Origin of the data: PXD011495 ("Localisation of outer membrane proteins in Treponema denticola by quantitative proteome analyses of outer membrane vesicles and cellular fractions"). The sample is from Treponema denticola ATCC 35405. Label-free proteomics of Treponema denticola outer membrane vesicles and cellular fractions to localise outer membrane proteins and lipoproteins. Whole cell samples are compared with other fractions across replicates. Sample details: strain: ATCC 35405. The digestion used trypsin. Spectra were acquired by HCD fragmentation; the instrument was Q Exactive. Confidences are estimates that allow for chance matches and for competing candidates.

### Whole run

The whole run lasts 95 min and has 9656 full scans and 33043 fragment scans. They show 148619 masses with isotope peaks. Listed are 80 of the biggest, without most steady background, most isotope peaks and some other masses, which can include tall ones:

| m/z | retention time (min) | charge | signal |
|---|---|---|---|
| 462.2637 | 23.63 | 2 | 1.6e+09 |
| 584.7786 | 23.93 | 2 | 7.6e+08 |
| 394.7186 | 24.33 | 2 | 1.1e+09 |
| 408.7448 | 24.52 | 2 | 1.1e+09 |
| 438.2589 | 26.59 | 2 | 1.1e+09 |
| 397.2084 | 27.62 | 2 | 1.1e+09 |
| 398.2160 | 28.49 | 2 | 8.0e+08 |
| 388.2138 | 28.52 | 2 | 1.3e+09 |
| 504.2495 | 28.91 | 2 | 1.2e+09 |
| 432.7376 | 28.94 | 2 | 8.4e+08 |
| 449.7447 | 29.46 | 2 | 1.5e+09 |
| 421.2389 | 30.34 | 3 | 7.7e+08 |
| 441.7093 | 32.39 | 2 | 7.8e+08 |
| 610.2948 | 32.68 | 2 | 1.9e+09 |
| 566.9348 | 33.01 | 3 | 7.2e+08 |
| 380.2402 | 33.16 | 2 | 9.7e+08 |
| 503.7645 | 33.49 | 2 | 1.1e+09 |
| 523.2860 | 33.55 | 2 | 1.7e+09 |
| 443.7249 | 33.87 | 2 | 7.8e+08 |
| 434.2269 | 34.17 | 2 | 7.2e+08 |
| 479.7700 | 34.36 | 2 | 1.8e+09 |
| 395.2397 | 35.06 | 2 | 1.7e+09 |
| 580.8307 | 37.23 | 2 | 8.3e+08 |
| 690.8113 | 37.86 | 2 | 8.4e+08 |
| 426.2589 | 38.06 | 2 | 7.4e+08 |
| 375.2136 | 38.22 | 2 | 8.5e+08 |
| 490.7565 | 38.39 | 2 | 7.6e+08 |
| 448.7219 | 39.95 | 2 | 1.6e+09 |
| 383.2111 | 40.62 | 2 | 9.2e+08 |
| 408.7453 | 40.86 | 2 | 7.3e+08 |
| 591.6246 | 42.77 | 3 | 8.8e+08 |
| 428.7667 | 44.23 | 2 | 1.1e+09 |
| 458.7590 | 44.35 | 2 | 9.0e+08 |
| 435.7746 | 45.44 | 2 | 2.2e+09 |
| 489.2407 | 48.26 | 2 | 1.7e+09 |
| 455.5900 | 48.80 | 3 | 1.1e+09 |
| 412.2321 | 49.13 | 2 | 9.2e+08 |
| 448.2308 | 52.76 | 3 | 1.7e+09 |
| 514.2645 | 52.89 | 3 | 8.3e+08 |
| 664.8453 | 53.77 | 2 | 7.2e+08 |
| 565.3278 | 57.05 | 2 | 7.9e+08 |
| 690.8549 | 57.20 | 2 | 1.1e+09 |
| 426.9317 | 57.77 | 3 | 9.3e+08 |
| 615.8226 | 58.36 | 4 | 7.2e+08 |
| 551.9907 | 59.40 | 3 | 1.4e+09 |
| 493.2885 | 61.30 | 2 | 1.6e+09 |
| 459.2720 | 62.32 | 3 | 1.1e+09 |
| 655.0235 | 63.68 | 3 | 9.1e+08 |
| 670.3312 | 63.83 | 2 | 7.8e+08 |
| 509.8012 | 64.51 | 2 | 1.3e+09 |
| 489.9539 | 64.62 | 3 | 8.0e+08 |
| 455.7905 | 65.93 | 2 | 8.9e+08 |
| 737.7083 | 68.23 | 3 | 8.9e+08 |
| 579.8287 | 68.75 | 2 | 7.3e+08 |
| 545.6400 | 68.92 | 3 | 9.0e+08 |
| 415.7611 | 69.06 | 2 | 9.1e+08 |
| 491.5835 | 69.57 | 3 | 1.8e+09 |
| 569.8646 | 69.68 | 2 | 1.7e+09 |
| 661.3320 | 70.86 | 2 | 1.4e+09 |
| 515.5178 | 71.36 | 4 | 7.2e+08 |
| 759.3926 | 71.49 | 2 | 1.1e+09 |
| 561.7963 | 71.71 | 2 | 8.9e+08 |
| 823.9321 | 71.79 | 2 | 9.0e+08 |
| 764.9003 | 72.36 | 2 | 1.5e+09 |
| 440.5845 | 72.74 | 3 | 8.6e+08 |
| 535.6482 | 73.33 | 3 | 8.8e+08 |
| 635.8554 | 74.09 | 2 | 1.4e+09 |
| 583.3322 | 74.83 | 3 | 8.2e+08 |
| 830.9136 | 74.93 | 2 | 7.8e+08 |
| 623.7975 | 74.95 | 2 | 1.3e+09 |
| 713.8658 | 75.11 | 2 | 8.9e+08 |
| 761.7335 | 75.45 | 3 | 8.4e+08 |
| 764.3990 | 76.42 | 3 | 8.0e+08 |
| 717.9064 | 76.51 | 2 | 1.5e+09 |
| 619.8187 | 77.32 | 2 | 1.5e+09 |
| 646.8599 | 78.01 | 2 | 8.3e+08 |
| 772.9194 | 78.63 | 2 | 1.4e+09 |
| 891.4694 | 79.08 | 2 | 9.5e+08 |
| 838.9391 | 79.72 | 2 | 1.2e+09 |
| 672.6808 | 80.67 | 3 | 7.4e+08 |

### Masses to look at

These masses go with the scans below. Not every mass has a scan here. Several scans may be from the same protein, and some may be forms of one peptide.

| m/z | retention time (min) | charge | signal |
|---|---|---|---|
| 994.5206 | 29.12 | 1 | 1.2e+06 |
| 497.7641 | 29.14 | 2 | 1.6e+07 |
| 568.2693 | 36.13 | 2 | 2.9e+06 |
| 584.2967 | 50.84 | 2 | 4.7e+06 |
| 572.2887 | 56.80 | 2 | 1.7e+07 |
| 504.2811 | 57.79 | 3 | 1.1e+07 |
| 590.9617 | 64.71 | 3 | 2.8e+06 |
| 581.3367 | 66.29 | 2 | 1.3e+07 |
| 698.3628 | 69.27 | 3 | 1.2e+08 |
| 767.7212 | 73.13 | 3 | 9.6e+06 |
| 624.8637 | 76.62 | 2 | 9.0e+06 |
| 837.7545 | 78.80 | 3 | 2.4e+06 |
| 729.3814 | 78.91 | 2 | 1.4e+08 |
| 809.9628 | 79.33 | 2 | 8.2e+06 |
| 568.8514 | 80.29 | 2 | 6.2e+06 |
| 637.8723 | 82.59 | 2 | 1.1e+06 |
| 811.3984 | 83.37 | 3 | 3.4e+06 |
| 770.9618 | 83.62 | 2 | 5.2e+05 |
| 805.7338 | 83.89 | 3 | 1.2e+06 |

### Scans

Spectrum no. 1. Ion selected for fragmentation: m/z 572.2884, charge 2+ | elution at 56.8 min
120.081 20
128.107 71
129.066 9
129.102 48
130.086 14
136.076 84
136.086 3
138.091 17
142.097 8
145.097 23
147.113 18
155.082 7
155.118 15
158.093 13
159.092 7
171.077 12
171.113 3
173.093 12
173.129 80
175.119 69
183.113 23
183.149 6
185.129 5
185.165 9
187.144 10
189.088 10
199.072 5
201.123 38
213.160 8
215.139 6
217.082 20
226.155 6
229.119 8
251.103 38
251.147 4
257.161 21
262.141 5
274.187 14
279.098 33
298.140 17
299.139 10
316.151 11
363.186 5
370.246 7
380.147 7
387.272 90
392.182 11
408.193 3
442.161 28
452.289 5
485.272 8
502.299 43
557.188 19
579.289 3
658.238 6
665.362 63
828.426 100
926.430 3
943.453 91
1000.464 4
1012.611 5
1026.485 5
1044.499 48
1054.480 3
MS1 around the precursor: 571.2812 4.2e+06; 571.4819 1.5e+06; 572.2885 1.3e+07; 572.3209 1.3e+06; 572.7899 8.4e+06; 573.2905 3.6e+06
Identified fragments: 175.119 = y1, 274.187 = y2, 387.272 = y3, 502.299 = y4, 665.362 = y5, 828.426 = y6, 943.453 = y7, 1044.499 = y8, 201.123 = b2, 316.151 = b3, 158.093 = y1-NH3, 257.161 = y2-NH3, 370.246 = y3-NH3, 485.272 = y4-NH3, 926.430 = y7-NH3, 1026.485 = y8-H2O, 183.113 = b2-H2O, 298.140 = b3-H2O, 173.129 = a2, 185.165 = int IV-CO, 189.088 = int TD-CO, 199.072 = int TD-H2O, 213.160 = int IV, 217.082 = int TD, 229.119 = int DI, 251.103 = int DY-CO, 279.098 = int DY, 380.147 = int TDY, 392.182 = int YDI, 442.161 = int DYY, 557.188 = int DYYD, 136.076 = Y immonium
Possible identities: {"VTDYYDIVR": "very high"}

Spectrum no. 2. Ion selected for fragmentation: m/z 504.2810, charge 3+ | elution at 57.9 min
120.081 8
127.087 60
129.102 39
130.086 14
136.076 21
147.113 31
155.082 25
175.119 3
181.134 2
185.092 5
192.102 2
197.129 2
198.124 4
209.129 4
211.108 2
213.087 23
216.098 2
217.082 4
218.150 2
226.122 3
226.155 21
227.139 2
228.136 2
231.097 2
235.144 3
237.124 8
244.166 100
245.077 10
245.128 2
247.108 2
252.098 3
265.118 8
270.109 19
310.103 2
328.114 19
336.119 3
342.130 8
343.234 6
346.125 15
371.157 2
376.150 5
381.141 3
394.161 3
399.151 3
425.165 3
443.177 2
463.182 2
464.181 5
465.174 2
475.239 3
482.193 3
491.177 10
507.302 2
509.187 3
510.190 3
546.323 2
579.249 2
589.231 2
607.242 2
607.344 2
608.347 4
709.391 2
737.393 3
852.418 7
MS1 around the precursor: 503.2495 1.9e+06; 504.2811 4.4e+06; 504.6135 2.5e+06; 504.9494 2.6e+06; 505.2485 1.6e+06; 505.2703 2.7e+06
Identified fragments: 147.113 = y1, 218.150 = y2, 546.323 = y5, 709.391 = y6, 228.136 = b2, 129.102 = y1-H2O, 130.086 = y1-NH3, 211.108 = b2-NH3, 120.081 = F immonium, 136.076 = Y immonium
Possible identities: {"VQADKFLYSQLAK": "high"}

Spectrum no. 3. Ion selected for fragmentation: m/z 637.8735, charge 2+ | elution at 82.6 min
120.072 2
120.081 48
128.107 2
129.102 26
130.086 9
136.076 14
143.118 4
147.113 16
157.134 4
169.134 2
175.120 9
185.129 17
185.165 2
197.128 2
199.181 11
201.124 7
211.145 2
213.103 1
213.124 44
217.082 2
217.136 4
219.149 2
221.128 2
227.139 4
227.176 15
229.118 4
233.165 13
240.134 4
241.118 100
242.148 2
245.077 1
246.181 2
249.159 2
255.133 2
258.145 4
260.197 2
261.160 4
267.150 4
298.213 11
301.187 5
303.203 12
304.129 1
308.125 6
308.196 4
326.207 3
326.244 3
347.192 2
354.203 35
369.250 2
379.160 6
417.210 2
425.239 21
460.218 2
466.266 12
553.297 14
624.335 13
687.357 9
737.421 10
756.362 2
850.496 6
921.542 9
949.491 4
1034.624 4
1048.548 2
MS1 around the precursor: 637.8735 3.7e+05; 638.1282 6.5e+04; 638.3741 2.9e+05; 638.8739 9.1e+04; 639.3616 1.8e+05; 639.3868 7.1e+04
Identified fragments: 147.113 = y1, 246.181 = y2, 303.203 = y3, 466.266 = y4, 553.297 = y5, 624.335 = y6, 737.421 = y7, 850.496 = y8, 921.542 = y9, 1034.624 = y10, 241.118 = b2, 354.203 = b3, 425.239 = b4, 129.102 = y1-H2O, 130.086 = y1-NH3, 213.124 = a2, 326.207 = a3, 157.134 = int IA-CO, 185.129 = int IA, 199.181 = int LL-CO, 201.124 = int DI-CO, 227.176 = int LL, 229.118 = int DI, 298.213 = int IAL, 308.125 = int SYG, 369.250 = int ALLA, 379.160 = int ASYG, 136.076 = Y immonium
Possible identities: {"[Delta:H(2)C(2)]-VDIALLASYGVK": "high"}

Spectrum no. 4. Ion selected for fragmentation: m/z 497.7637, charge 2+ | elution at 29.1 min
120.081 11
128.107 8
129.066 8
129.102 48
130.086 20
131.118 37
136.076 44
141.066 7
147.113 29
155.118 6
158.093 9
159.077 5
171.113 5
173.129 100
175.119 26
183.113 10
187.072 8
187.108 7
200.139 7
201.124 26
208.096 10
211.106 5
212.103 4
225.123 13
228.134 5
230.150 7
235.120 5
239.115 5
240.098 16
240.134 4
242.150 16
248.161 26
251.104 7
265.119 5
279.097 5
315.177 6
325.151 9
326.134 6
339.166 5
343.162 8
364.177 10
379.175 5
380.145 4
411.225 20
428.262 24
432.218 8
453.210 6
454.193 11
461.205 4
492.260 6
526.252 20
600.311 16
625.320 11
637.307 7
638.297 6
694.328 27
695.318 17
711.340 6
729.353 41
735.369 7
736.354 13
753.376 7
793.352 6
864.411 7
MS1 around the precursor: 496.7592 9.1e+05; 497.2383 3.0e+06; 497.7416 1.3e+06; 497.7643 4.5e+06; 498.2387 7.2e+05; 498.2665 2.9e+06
Identified fragments: 147.113 = y1, 248.161 = y2, 411.225 = y3, 526.252 = y4, 625.320 = y5, 753.376 = y6, 242.150 = b2, 129.102 = y1-H2O, 130.086 = y1-NH3, 230.150 = y2-H2O, 735.369 = y6-H2O, 736.354 = y6-NH3, 864.411 = y7-NH3, 432.218 = y7-H2O++, 225.123 = b2-NH3, 729.353 = b6-H2O, 343.162 = int QVD, 380.145 = int DYT, 136.076 = Y immonium
Possible identities: {"LQQVDYTK": "very high"}

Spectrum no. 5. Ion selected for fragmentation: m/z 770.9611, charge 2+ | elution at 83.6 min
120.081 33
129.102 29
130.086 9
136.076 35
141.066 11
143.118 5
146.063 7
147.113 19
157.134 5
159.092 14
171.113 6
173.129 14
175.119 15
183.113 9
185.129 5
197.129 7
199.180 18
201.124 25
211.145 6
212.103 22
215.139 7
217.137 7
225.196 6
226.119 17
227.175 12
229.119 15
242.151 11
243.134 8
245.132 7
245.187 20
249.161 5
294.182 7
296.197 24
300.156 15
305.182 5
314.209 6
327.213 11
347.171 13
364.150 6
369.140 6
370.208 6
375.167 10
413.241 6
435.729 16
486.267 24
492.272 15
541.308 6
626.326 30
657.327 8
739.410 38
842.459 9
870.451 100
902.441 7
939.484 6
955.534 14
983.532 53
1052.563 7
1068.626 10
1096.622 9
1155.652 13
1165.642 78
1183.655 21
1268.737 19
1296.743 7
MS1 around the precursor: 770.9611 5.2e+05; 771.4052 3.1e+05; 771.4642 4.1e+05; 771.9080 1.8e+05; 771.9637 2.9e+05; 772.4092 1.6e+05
Identified fragments: 245.187 = y2, 171.113 = b2, 327.213 = b3, 626.326 = b6, 739.410 = b7, 370.208 = b7++, 870.451 = b8, 435.729 = b8++, 983.532 = b9, 492.272 = b9++, 1096.622 = b10, 1183.655 = b11, 1296.743 = b12, 227.175 = y2-H2O, 1165.642 = b11-H2O, 143.118 = a2, 842.459 = a8, 955.534 = a9, 1068.626 = a10, 1155.652 = a11, 1268.737 = a12, 173.129 = int LS-CO, 183.113 = int LS-H2O, 201.124 = int LS, 217.137 = int IM-CO, 229.119 = int DI, 245.132 = int IM, 296.197 = int LLS-H2O, 314.209 = int LLS, 657.327 = int PSDIML
Possible identities: {"GIRPSDIMLLSILL": "very high"}

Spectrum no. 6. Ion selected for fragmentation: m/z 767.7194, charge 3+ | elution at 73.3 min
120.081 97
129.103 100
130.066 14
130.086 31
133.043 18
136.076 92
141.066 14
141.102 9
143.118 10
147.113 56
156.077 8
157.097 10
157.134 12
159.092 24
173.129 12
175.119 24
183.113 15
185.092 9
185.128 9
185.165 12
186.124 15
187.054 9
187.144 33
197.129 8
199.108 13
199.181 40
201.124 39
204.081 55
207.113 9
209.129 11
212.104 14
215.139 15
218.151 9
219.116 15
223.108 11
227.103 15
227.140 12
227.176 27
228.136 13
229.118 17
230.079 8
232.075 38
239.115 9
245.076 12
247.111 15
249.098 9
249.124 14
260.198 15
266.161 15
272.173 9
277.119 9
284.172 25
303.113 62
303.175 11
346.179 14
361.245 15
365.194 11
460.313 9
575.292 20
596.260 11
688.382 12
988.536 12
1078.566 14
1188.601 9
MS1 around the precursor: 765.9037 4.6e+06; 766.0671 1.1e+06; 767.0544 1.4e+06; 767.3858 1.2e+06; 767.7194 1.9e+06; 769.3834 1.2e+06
Identified fragments: 147.113 = y1, 260.198 = y2, 361.245 = y3, 460.313 = y4, 988.536 = y9, 228.136 = b2, 365.194 = b3, 596.260 = b5, 129.103 = y1-H2O, 130.086 = y1-NH3, 133.043 = C(cam) immonium, 159.092 = W immonium
Possible identities: {"VQHAC[Carbamidomethyl]WESVTINDEGLVTLK via the M+2 peak": "high"}
Likely also present: C[Carbamidomethyl]AALDETGKYLGSFVIYQHK, charge 3, m/z 767.38; its peaks: 232.075 = b2, 284.172 = y2, 303.113 = b3, 575.292 = y4, 688.382 = y5, 1078.566 = y9

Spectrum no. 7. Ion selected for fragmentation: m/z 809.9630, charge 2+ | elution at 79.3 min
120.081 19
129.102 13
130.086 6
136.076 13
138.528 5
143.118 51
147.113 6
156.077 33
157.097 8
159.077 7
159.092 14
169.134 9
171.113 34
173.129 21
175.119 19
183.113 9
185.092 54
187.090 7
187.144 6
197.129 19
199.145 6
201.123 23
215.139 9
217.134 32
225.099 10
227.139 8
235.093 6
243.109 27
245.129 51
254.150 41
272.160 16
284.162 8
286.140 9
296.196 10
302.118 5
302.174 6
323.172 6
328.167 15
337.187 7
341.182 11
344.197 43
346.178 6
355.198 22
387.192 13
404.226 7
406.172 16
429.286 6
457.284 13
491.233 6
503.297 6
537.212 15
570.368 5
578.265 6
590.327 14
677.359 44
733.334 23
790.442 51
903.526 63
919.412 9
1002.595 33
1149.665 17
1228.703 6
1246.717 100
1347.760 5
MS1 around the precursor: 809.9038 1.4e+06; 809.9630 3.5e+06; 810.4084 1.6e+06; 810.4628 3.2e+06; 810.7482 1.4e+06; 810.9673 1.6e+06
Identified fragments: 175.119 = y1, 404.226 = y3, 503.297 = y4, 590.327 = y5, 677.359 = y6, 790.442 = y7, 903.526 = y8, 1002.595 = y9, 1149.665 = y10, 1246.717 = y11, 1347.760 = y12, 171.113 = b2, 272.160 = b3, 1228.703 = y11-H2O, 254.150 = b3-H2O, 355.198 = b4-H2O, 143.118 = a2, 173.129 = int LS-CO, 183.113 = int LS-H2O, 187.144 = int IT-CO, 197.129 = int IT-H2O, 201.123 = int LS, 215.139 = int IT, 217.134 = int PF-CO, 245.129 = int PF, 328.167 = int TPF-H2O, 344.197 = int PFV, 346.178 = int TPF, 457.284 = int PFVI, 570.368 = int PFVIL, 120.081 = F immonium
Possible identities: {"GITTPFVILSSVTQR": "very high"}

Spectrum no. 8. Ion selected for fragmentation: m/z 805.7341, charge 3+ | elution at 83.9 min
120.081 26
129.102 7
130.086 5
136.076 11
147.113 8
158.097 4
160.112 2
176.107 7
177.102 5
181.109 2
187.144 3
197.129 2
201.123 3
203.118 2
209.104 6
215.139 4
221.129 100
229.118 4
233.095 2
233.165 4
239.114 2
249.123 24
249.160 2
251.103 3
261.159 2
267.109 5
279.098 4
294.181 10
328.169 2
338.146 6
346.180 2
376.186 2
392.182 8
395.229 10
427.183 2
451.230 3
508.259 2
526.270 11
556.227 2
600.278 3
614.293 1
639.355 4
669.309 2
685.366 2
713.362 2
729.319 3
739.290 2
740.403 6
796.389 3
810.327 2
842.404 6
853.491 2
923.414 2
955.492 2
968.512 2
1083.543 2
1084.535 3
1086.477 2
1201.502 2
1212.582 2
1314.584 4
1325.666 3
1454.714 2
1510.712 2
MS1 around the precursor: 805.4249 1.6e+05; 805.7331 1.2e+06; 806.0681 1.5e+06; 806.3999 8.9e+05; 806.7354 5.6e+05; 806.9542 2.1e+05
Identified fragments: 147.113 = y1, 294.181 = y2, 395.229 = y3, 526.270 = y4, 639.355 = y5, 740.403 = y6, 853.491 = y7, 968.512 = y8, 1083.543 = y9, 1212.582 = y10, 1325.666 = y11, 1454.714 = y12, 796.389 = y13++, 249.123 = b2, 129.102 = y1-H2O, 130.086 = y1-NH3, 508.259 = y4-H2O, 221.129 = a2, 181.109 = int AH-CO, 187.144 = int IT-CO, 197.129 = int IT-H2O, 201.123 = int LD-CO, 209.104 = int AH, 215.139 = int IT, 229.118 = int LD, 233.095 = int MT, 233.165 = int FL-CO, 239.114 = int HE-CO, 251.103 = int DY-CO, 261.159 = int FL, 267.109 = int HE, 279.098 = int DY, 328.169 = int TIM-H2O, 338.146 = int AHE, 346.180 = int TIM, 376.186 = int FLD, 392.182 = int LDY, 451.230 = int IAHE, 120.081 = F immonium, 136.076 = Y immonium
Possible identities: {"TFLDYIAHEIEDDITIMTFK": "very high"}

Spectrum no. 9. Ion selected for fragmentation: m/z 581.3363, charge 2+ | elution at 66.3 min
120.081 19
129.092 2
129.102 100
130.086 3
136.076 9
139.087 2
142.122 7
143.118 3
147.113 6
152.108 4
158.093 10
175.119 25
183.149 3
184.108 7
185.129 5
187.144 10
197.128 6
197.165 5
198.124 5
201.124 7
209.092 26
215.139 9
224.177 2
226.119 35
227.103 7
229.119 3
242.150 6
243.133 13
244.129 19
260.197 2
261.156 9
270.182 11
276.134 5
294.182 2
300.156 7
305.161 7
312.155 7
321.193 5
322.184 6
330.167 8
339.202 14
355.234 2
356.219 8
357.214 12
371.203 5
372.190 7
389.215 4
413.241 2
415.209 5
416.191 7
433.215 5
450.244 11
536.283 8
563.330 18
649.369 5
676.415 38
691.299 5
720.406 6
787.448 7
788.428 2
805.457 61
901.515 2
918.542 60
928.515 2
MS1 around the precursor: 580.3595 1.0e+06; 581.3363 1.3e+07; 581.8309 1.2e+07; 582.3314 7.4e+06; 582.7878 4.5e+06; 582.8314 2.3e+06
Identified fragments: 175.119 = y1, 322.184 = y2, 450.244 = y3, 563.330 = y4, 676.415 = y5, 805.457 = y6, 918.542 = y7, 244.129 = b2, 357.214 = b3, 158.093 = y1-NH3, 305.161 = y2-NH3, 787.448 = y6-H2O, 788.428 = y6-NH3, 901.515 = y7-NH3, 226.119 = b2-H2O, 227.103 = b2-NH3, 339.202 = b3-H2O, 215.139 = int LE-CO, 242.150 = int LQ, 243.133 = int LE, 276.134 = int QF, 355.234 = int LLQ, 356.219 = int LEL, 120.081 = F immonium
Possible identities: {"DKLELLQFR": "very high"}

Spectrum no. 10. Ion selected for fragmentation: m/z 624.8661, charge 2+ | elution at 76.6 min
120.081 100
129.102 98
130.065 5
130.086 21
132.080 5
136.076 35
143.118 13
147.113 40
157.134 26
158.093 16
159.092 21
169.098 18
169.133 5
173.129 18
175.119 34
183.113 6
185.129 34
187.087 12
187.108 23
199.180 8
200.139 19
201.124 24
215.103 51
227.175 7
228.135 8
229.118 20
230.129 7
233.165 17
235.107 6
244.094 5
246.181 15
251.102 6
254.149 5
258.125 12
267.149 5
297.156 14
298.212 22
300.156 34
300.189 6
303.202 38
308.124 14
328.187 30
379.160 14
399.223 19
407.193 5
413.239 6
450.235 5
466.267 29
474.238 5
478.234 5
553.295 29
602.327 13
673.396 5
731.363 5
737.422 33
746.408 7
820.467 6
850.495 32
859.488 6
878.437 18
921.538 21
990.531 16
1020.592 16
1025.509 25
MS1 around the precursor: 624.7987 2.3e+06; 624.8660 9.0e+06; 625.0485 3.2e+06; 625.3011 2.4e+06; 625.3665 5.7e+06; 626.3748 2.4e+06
Relative to scan 3, this peptide measures about 26.01 Da lighter. The peaks in common include scan 3's y1, y2, y3, y4, y5, y7, y8 and y9. Shifted by that mass: scan 3's b2 to 215.103, b3 to 328.187, b4 to 399.223.
Identified fragments: 147.113 = y1, 246.181 = y2, 303.202 = y3, 466.267 = y4, 553.295 = y5, 737.422 = y7, 850.495 = y8, 921.538 = y9, 215.103 = b2, 328.187 = b3, 399.223 = b4, 129.102 = y1-H2O, 130.086 = y1-NH3, 187.108 = a2, 300.189 = a3, 298.212 = int IAL, 300.156 = int DIA, 308.124 = int SYG, 379.160 = int ASYG, 407.193 = int SYGV, 413.239 = int DIAL, 136.076 = Y immonium
Possible identities: {"VDIALLASYGVK": "very high"}

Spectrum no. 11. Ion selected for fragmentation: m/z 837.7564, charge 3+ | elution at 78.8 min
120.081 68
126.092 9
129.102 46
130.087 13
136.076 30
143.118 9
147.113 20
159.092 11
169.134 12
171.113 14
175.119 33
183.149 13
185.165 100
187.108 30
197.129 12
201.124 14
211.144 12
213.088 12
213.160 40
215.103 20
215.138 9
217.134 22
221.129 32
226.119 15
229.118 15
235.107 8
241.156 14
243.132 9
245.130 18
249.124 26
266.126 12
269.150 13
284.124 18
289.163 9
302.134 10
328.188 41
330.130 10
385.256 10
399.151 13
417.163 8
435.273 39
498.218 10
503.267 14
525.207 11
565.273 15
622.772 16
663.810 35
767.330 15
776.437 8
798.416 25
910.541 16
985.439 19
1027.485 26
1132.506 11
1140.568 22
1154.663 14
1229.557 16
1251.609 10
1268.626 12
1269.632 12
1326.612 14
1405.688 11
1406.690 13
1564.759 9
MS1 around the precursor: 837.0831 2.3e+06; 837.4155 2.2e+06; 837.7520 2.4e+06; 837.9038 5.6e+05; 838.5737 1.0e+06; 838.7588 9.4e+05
Identified fragments: 175.119 = y1, 435.273 = y3, 798.416 = y6, 1027.485 = y9, 1140.568 = y10, 1268.626 = y11, 1405.688 = y12, 213.160 = b2, 328.188 = b3, 1251.609 = y11-NH3, 185.165 = a2, 284.124 = int VDS-H2O, 302.134 = int VDS, 330.130 = int DVD, 417.163 = int DVDS, 120.081 = F immonium, 1269.632 = y11 isotope, 1406.690 = y12 isotope
Possible identities: {"VIDVDSVAFSAHQLGGDFTDFIR via the M+2 peak": "high"}

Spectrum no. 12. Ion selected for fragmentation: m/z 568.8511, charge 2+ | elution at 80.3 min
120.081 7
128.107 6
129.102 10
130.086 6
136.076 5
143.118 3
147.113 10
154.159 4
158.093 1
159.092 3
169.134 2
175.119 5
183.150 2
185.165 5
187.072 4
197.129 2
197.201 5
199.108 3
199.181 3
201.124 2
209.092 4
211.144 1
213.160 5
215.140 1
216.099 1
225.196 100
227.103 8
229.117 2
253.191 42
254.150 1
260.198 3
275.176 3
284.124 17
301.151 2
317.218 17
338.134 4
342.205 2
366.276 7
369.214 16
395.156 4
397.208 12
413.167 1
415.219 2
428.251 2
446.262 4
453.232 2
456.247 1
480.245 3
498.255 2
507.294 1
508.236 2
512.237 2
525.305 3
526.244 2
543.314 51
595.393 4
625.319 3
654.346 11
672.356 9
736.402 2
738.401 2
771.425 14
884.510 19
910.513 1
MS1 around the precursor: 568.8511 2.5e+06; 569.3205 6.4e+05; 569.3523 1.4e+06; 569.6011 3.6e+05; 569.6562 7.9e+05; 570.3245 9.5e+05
Identified fragments: nothing assigned
Possible identities: unidentified

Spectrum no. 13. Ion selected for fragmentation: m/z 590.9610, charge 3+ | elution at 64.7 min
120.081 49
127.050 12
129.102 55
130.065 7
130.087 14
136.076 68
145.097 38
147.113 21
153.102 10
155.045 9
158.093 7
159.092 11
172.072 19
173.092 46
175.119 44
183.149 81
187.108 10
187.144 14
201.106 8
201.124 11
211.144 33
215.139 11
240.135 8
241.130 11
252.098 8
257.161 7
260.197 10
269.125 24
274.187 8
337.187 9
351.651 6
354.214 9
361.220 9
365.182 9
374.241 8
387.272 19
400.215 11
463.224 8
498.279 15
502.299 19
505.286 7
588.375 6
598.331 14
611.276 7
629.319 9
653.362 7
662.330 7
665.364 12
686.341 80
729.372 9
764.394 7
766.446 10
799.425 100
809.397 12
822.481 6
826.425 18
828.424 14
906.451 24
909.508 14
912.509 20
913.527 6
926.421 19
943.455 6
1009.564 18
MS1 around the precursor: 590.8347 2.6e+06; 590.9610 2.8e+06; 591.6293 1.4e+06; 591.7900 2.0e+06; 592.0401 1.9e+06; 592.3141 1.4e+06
Compared with scan 1, the neutral mass is about 627.30 Da heavier. Shared peaks include that scan's y1, y2, y3, y4 and y5. Shifted by that mass: scan 1's b2 to 828.424 (b7 here), b3 to 943.455 (b8 here).
Identified fragments: 175.119 = y1, 274.187 = y2, 387.272 = y3, 502.299 = y4, 665.364 = y5, 764.394 = y12++, 828.424 = b7, 943.455 = b8, 158.093 = y1-NH3, 257.161 = y2-NH3, 611.276 = b5-NH3, 926.421 = b8-NH3, 463.224 = b8-H2O++, 136.076 = Y immonium
Possible identities: {"QDIDRVTDYYDIVR": "very high"}

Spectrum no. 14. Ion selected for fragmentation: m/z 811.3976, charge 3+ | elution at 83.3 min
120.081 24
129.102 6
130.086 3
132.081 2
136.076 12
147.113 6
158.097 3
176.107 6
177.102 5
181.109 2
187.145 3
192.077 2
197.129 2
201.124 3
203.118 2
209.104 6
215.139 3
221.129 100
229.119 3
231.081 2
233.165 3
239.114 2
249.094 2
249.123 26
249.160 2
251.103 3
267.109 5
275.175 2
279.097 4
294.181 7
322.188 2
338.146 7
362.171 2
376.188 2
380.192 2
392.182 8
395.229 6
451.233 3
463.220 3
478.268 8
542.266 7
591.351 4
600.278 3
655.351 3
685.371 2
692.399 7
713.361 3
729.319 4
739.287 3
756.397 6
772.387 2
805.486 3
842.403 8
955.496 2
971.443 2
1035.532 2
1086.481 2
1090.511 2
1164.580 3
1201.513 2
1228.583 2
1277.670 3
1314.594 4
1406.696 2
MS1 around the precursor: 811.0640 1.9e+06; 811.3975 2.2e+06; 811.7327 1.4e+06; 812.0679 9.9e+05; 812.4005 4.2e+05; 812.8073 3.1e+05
Identified fragments: 147.113 = y1, 294.181 = y2, 395.229 = y3, 542.266 = y4, 655.351 = y5, 756.397 = y6, 1228.583 = y10, 249.123 = b2, 129.102 = y1-H2O, 130.086 = y1-NH3, 478.268 = y4-CH4SO, 591.351 = y5-CH4SO, 692.399 = y6-CH4SO, 805.486 = y7-CH4SO, 1035.532 = y9-CH4SO, 1164.580 = y10-CH4SO, 1277.670 = y11-CH4SO, 221.129 = a2, 181.109 = int AH-CO, 187.145 = int IT-CO, 197.129 = int IT-H2O, 201.124 = int LD-CO, 209.104 = int AH, 215.139 = int IT, 229.119 = int LD, 239.114 = int HE-CO, 251.103 = int DY-CO, 267.109 = int HE, 279.097 = int DY, 322.188 = int IAH, 338.146 = int AHE, 376.188 = int FLD, 380.192 = int HEI, 392.182 = int LDY, 451.233 = int IAHE, 463.220 = int DYIA, 120.081 = F immonium, 136.076 = Y immonium
Possible identities: {"TFLDYIAHEIEDDITIM[Oxidation]TFK via the M+1 peak": "high"}

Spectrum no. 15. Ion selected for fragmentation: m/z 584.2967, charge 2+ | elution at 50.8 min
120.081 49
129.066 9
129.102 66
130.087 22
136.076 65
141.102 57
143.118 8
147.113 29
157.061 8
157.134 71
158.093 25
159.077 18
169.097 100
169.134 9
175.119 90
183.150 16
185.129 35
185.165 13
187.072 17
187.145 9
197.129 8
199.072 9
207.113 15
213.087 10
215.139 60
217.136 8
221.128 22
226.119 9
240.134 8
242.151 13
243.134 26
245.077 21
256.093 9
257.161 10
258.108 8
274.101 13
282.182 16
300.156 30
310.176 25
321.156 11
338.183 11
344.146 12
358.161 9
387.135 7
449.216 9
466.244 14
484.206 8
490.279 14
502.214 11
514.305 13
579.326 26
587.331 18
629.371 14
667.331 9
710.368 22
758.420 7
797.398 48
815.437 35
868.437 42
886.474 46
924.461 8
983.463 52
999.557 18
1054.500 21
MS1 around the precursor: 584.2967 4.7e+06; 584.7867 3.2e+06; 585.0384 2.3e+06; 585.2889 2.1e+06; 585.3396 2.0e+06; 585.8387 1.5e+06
Identified fragments: 175.119 = y1, 338.183 = y2, 466.244 = y3, 579.326 = y4, 710.368 = y5, 797.398 = y6, 868.437 = y7, 983.463 = y8, 1054.500 = y9, 185.129 = b2, 300.156 = b3, 158.093 = y1-NH3, 321.156 = y2-NH3, 449.216 = y3-NH3, 157.134 = a2, 256.093 = int DAS-H2O, 258.108 = int ADA, 274.101 = int DAS, 136.076 = Y immonium
Possible identities: {"LADASMIQYR": "very high"}

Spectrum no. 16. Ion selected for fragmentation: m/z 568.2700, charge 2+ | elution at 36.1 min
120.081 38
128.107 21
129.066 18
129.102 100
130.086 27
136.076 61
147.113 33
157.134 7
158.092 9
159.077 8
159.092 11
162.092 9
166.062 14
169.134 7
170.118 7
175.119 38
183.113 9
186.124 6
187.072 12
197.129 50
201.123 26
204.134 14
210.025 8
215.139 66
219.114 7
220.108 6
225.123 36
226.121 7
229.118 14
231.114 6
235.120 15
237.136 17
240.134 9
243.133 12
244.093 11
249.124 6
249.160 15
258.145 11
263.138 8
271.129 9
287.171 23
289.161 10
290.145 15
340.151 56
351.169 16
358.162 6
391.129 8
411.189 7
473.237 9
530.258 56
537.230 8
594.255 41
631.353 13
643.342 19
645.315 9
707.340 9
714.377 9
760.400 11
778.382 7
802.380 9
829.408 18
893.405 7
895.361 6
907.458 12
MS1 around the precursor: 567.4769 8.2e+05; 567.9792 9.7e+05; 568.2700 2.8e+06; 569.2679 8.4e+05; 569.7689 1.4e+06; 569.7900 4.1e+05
Identified fragments: 147.113 = y1, 204.134 = y2, 351.169 = y3, 537.230 = y5, 594.255 = y6, 707.340 = y7, 778.382 = y8, 893.405 = y9, 243.133 = b2, 358.162 = b3, 129.102 = y1-H2O, 130.086 = y1-NH3, 186.124 = y2-H2O, 287.171 = y3-CH4SO, 473.237 = y5-CH4SO, 530.258 = y6-CH4SO, 643.342 = y7-CH4SO, 714.377 = y8-CH4SO, 829.408 = y9-CH4SO, 225.123 = b2-H2O, 340.151 = b3-H2O, 411.189 = b4-H2O, 215.139 = a2, 244.093 = int GGE, 391.129 = int GGEM[Oxidation]
Possible identities: {"EIDALGGEM[Oxidation]GK": "very high"}

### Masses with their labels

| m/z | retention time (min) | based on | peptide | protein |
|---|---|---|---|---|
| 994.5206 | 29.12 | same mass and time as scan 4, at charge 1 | LQQVDYTK | Sigma factor regulatory protein, putative (Q73Q13) |
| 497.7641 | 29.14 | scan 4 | LQQVDYTK | Sigma factor regulatory protein, putative (Q73Q13) |
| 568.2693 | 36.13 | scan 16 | EIDALGGEM[Oxidation]GK | mnmG |
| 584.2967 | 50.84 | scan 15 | LADASMIQYR | mnmG |
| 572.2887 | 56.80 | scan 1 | VTDYYDIVR | CRISPR-associated protein Cas2 (Q73L19) |
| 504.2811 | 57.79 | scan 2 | VQADKFLYSQLAK | mnmG |
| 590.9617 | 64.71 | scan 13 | QDIDRVTDYYDIVR | CRISPR-associated protein Cas2 (Q73L19) |
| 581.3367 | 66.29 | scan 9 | DKLELLQFR | Response regulator (Q73JT4) |
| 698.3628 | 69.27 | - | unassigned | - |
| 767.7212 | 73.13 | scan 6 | VQHAC[Carbamidomethyl]WESVTINDEGLVTLK via the M+2 peak | CRISPR-associated protein Cas2 (Q73L19) |
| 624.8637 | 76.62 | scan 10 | VDIALLASYGVK | Response regulator (Q73JT4) |
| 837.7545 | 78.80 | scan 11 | VIDVDSVAFSAHQLGGDFTDFIR via the M+2 peak | Sigma factor regulatory protein, putative (Q73Q13) |
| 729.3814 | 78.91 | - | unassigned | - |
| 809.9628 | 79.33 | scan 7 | GITTPFVILSSVTQR | Response regulator (Q73JT4) |
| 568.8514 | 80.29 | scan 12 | unassigned | - |
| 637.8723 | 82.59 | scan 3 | [Delta:H(2)C(2)]-VDIALLASYGVK | Response regulator (Q73JT4) |
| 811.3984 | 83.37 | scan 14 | TFLDYIAHEIEDDITIM[Oxidation]TFK via the M+1 peak | Sigma factor regulatory protein, putative (Q73Q13) |
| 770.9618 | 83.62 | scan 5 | GIRPSDIMLLSILL | mnmG |
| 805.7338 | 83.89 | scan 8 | TFLDYIAHEIEDDITIMTFK | Sigma factor regulatory protein, putative (Q73Q13) |

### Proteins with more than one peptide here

- Scans 1, 6 and 13: 3 peptides of CRISPR-associated protein Cas2 (TDE_2047, Q73L19). These scans cover residues 30-63 of its 97 residues.
- Scans 2, 5, 15 and 16: 4 peptides of tRNA uridine 5-carboxymethylaminomethyl modification enzyme MnmG (mnmG, Q73PH1). These scans cover residues 62-82, 97-109 and 615-628 of its 628 residues.
- Scans 3, 7, 9 and 10: 3 peptides of Response regulator (TDE_2501, Q73JT4). These scans cover residues 8-19, 72-80 and 274-288 of its 324 residues.
- Scans 4, 8, 11 and 14: 3 peptides of Sigma factor regulatory protein, putative (TDE_0631, Q73Q13). These scans cover residues 307-314, 491-513 and 687-706 of its 708 residues.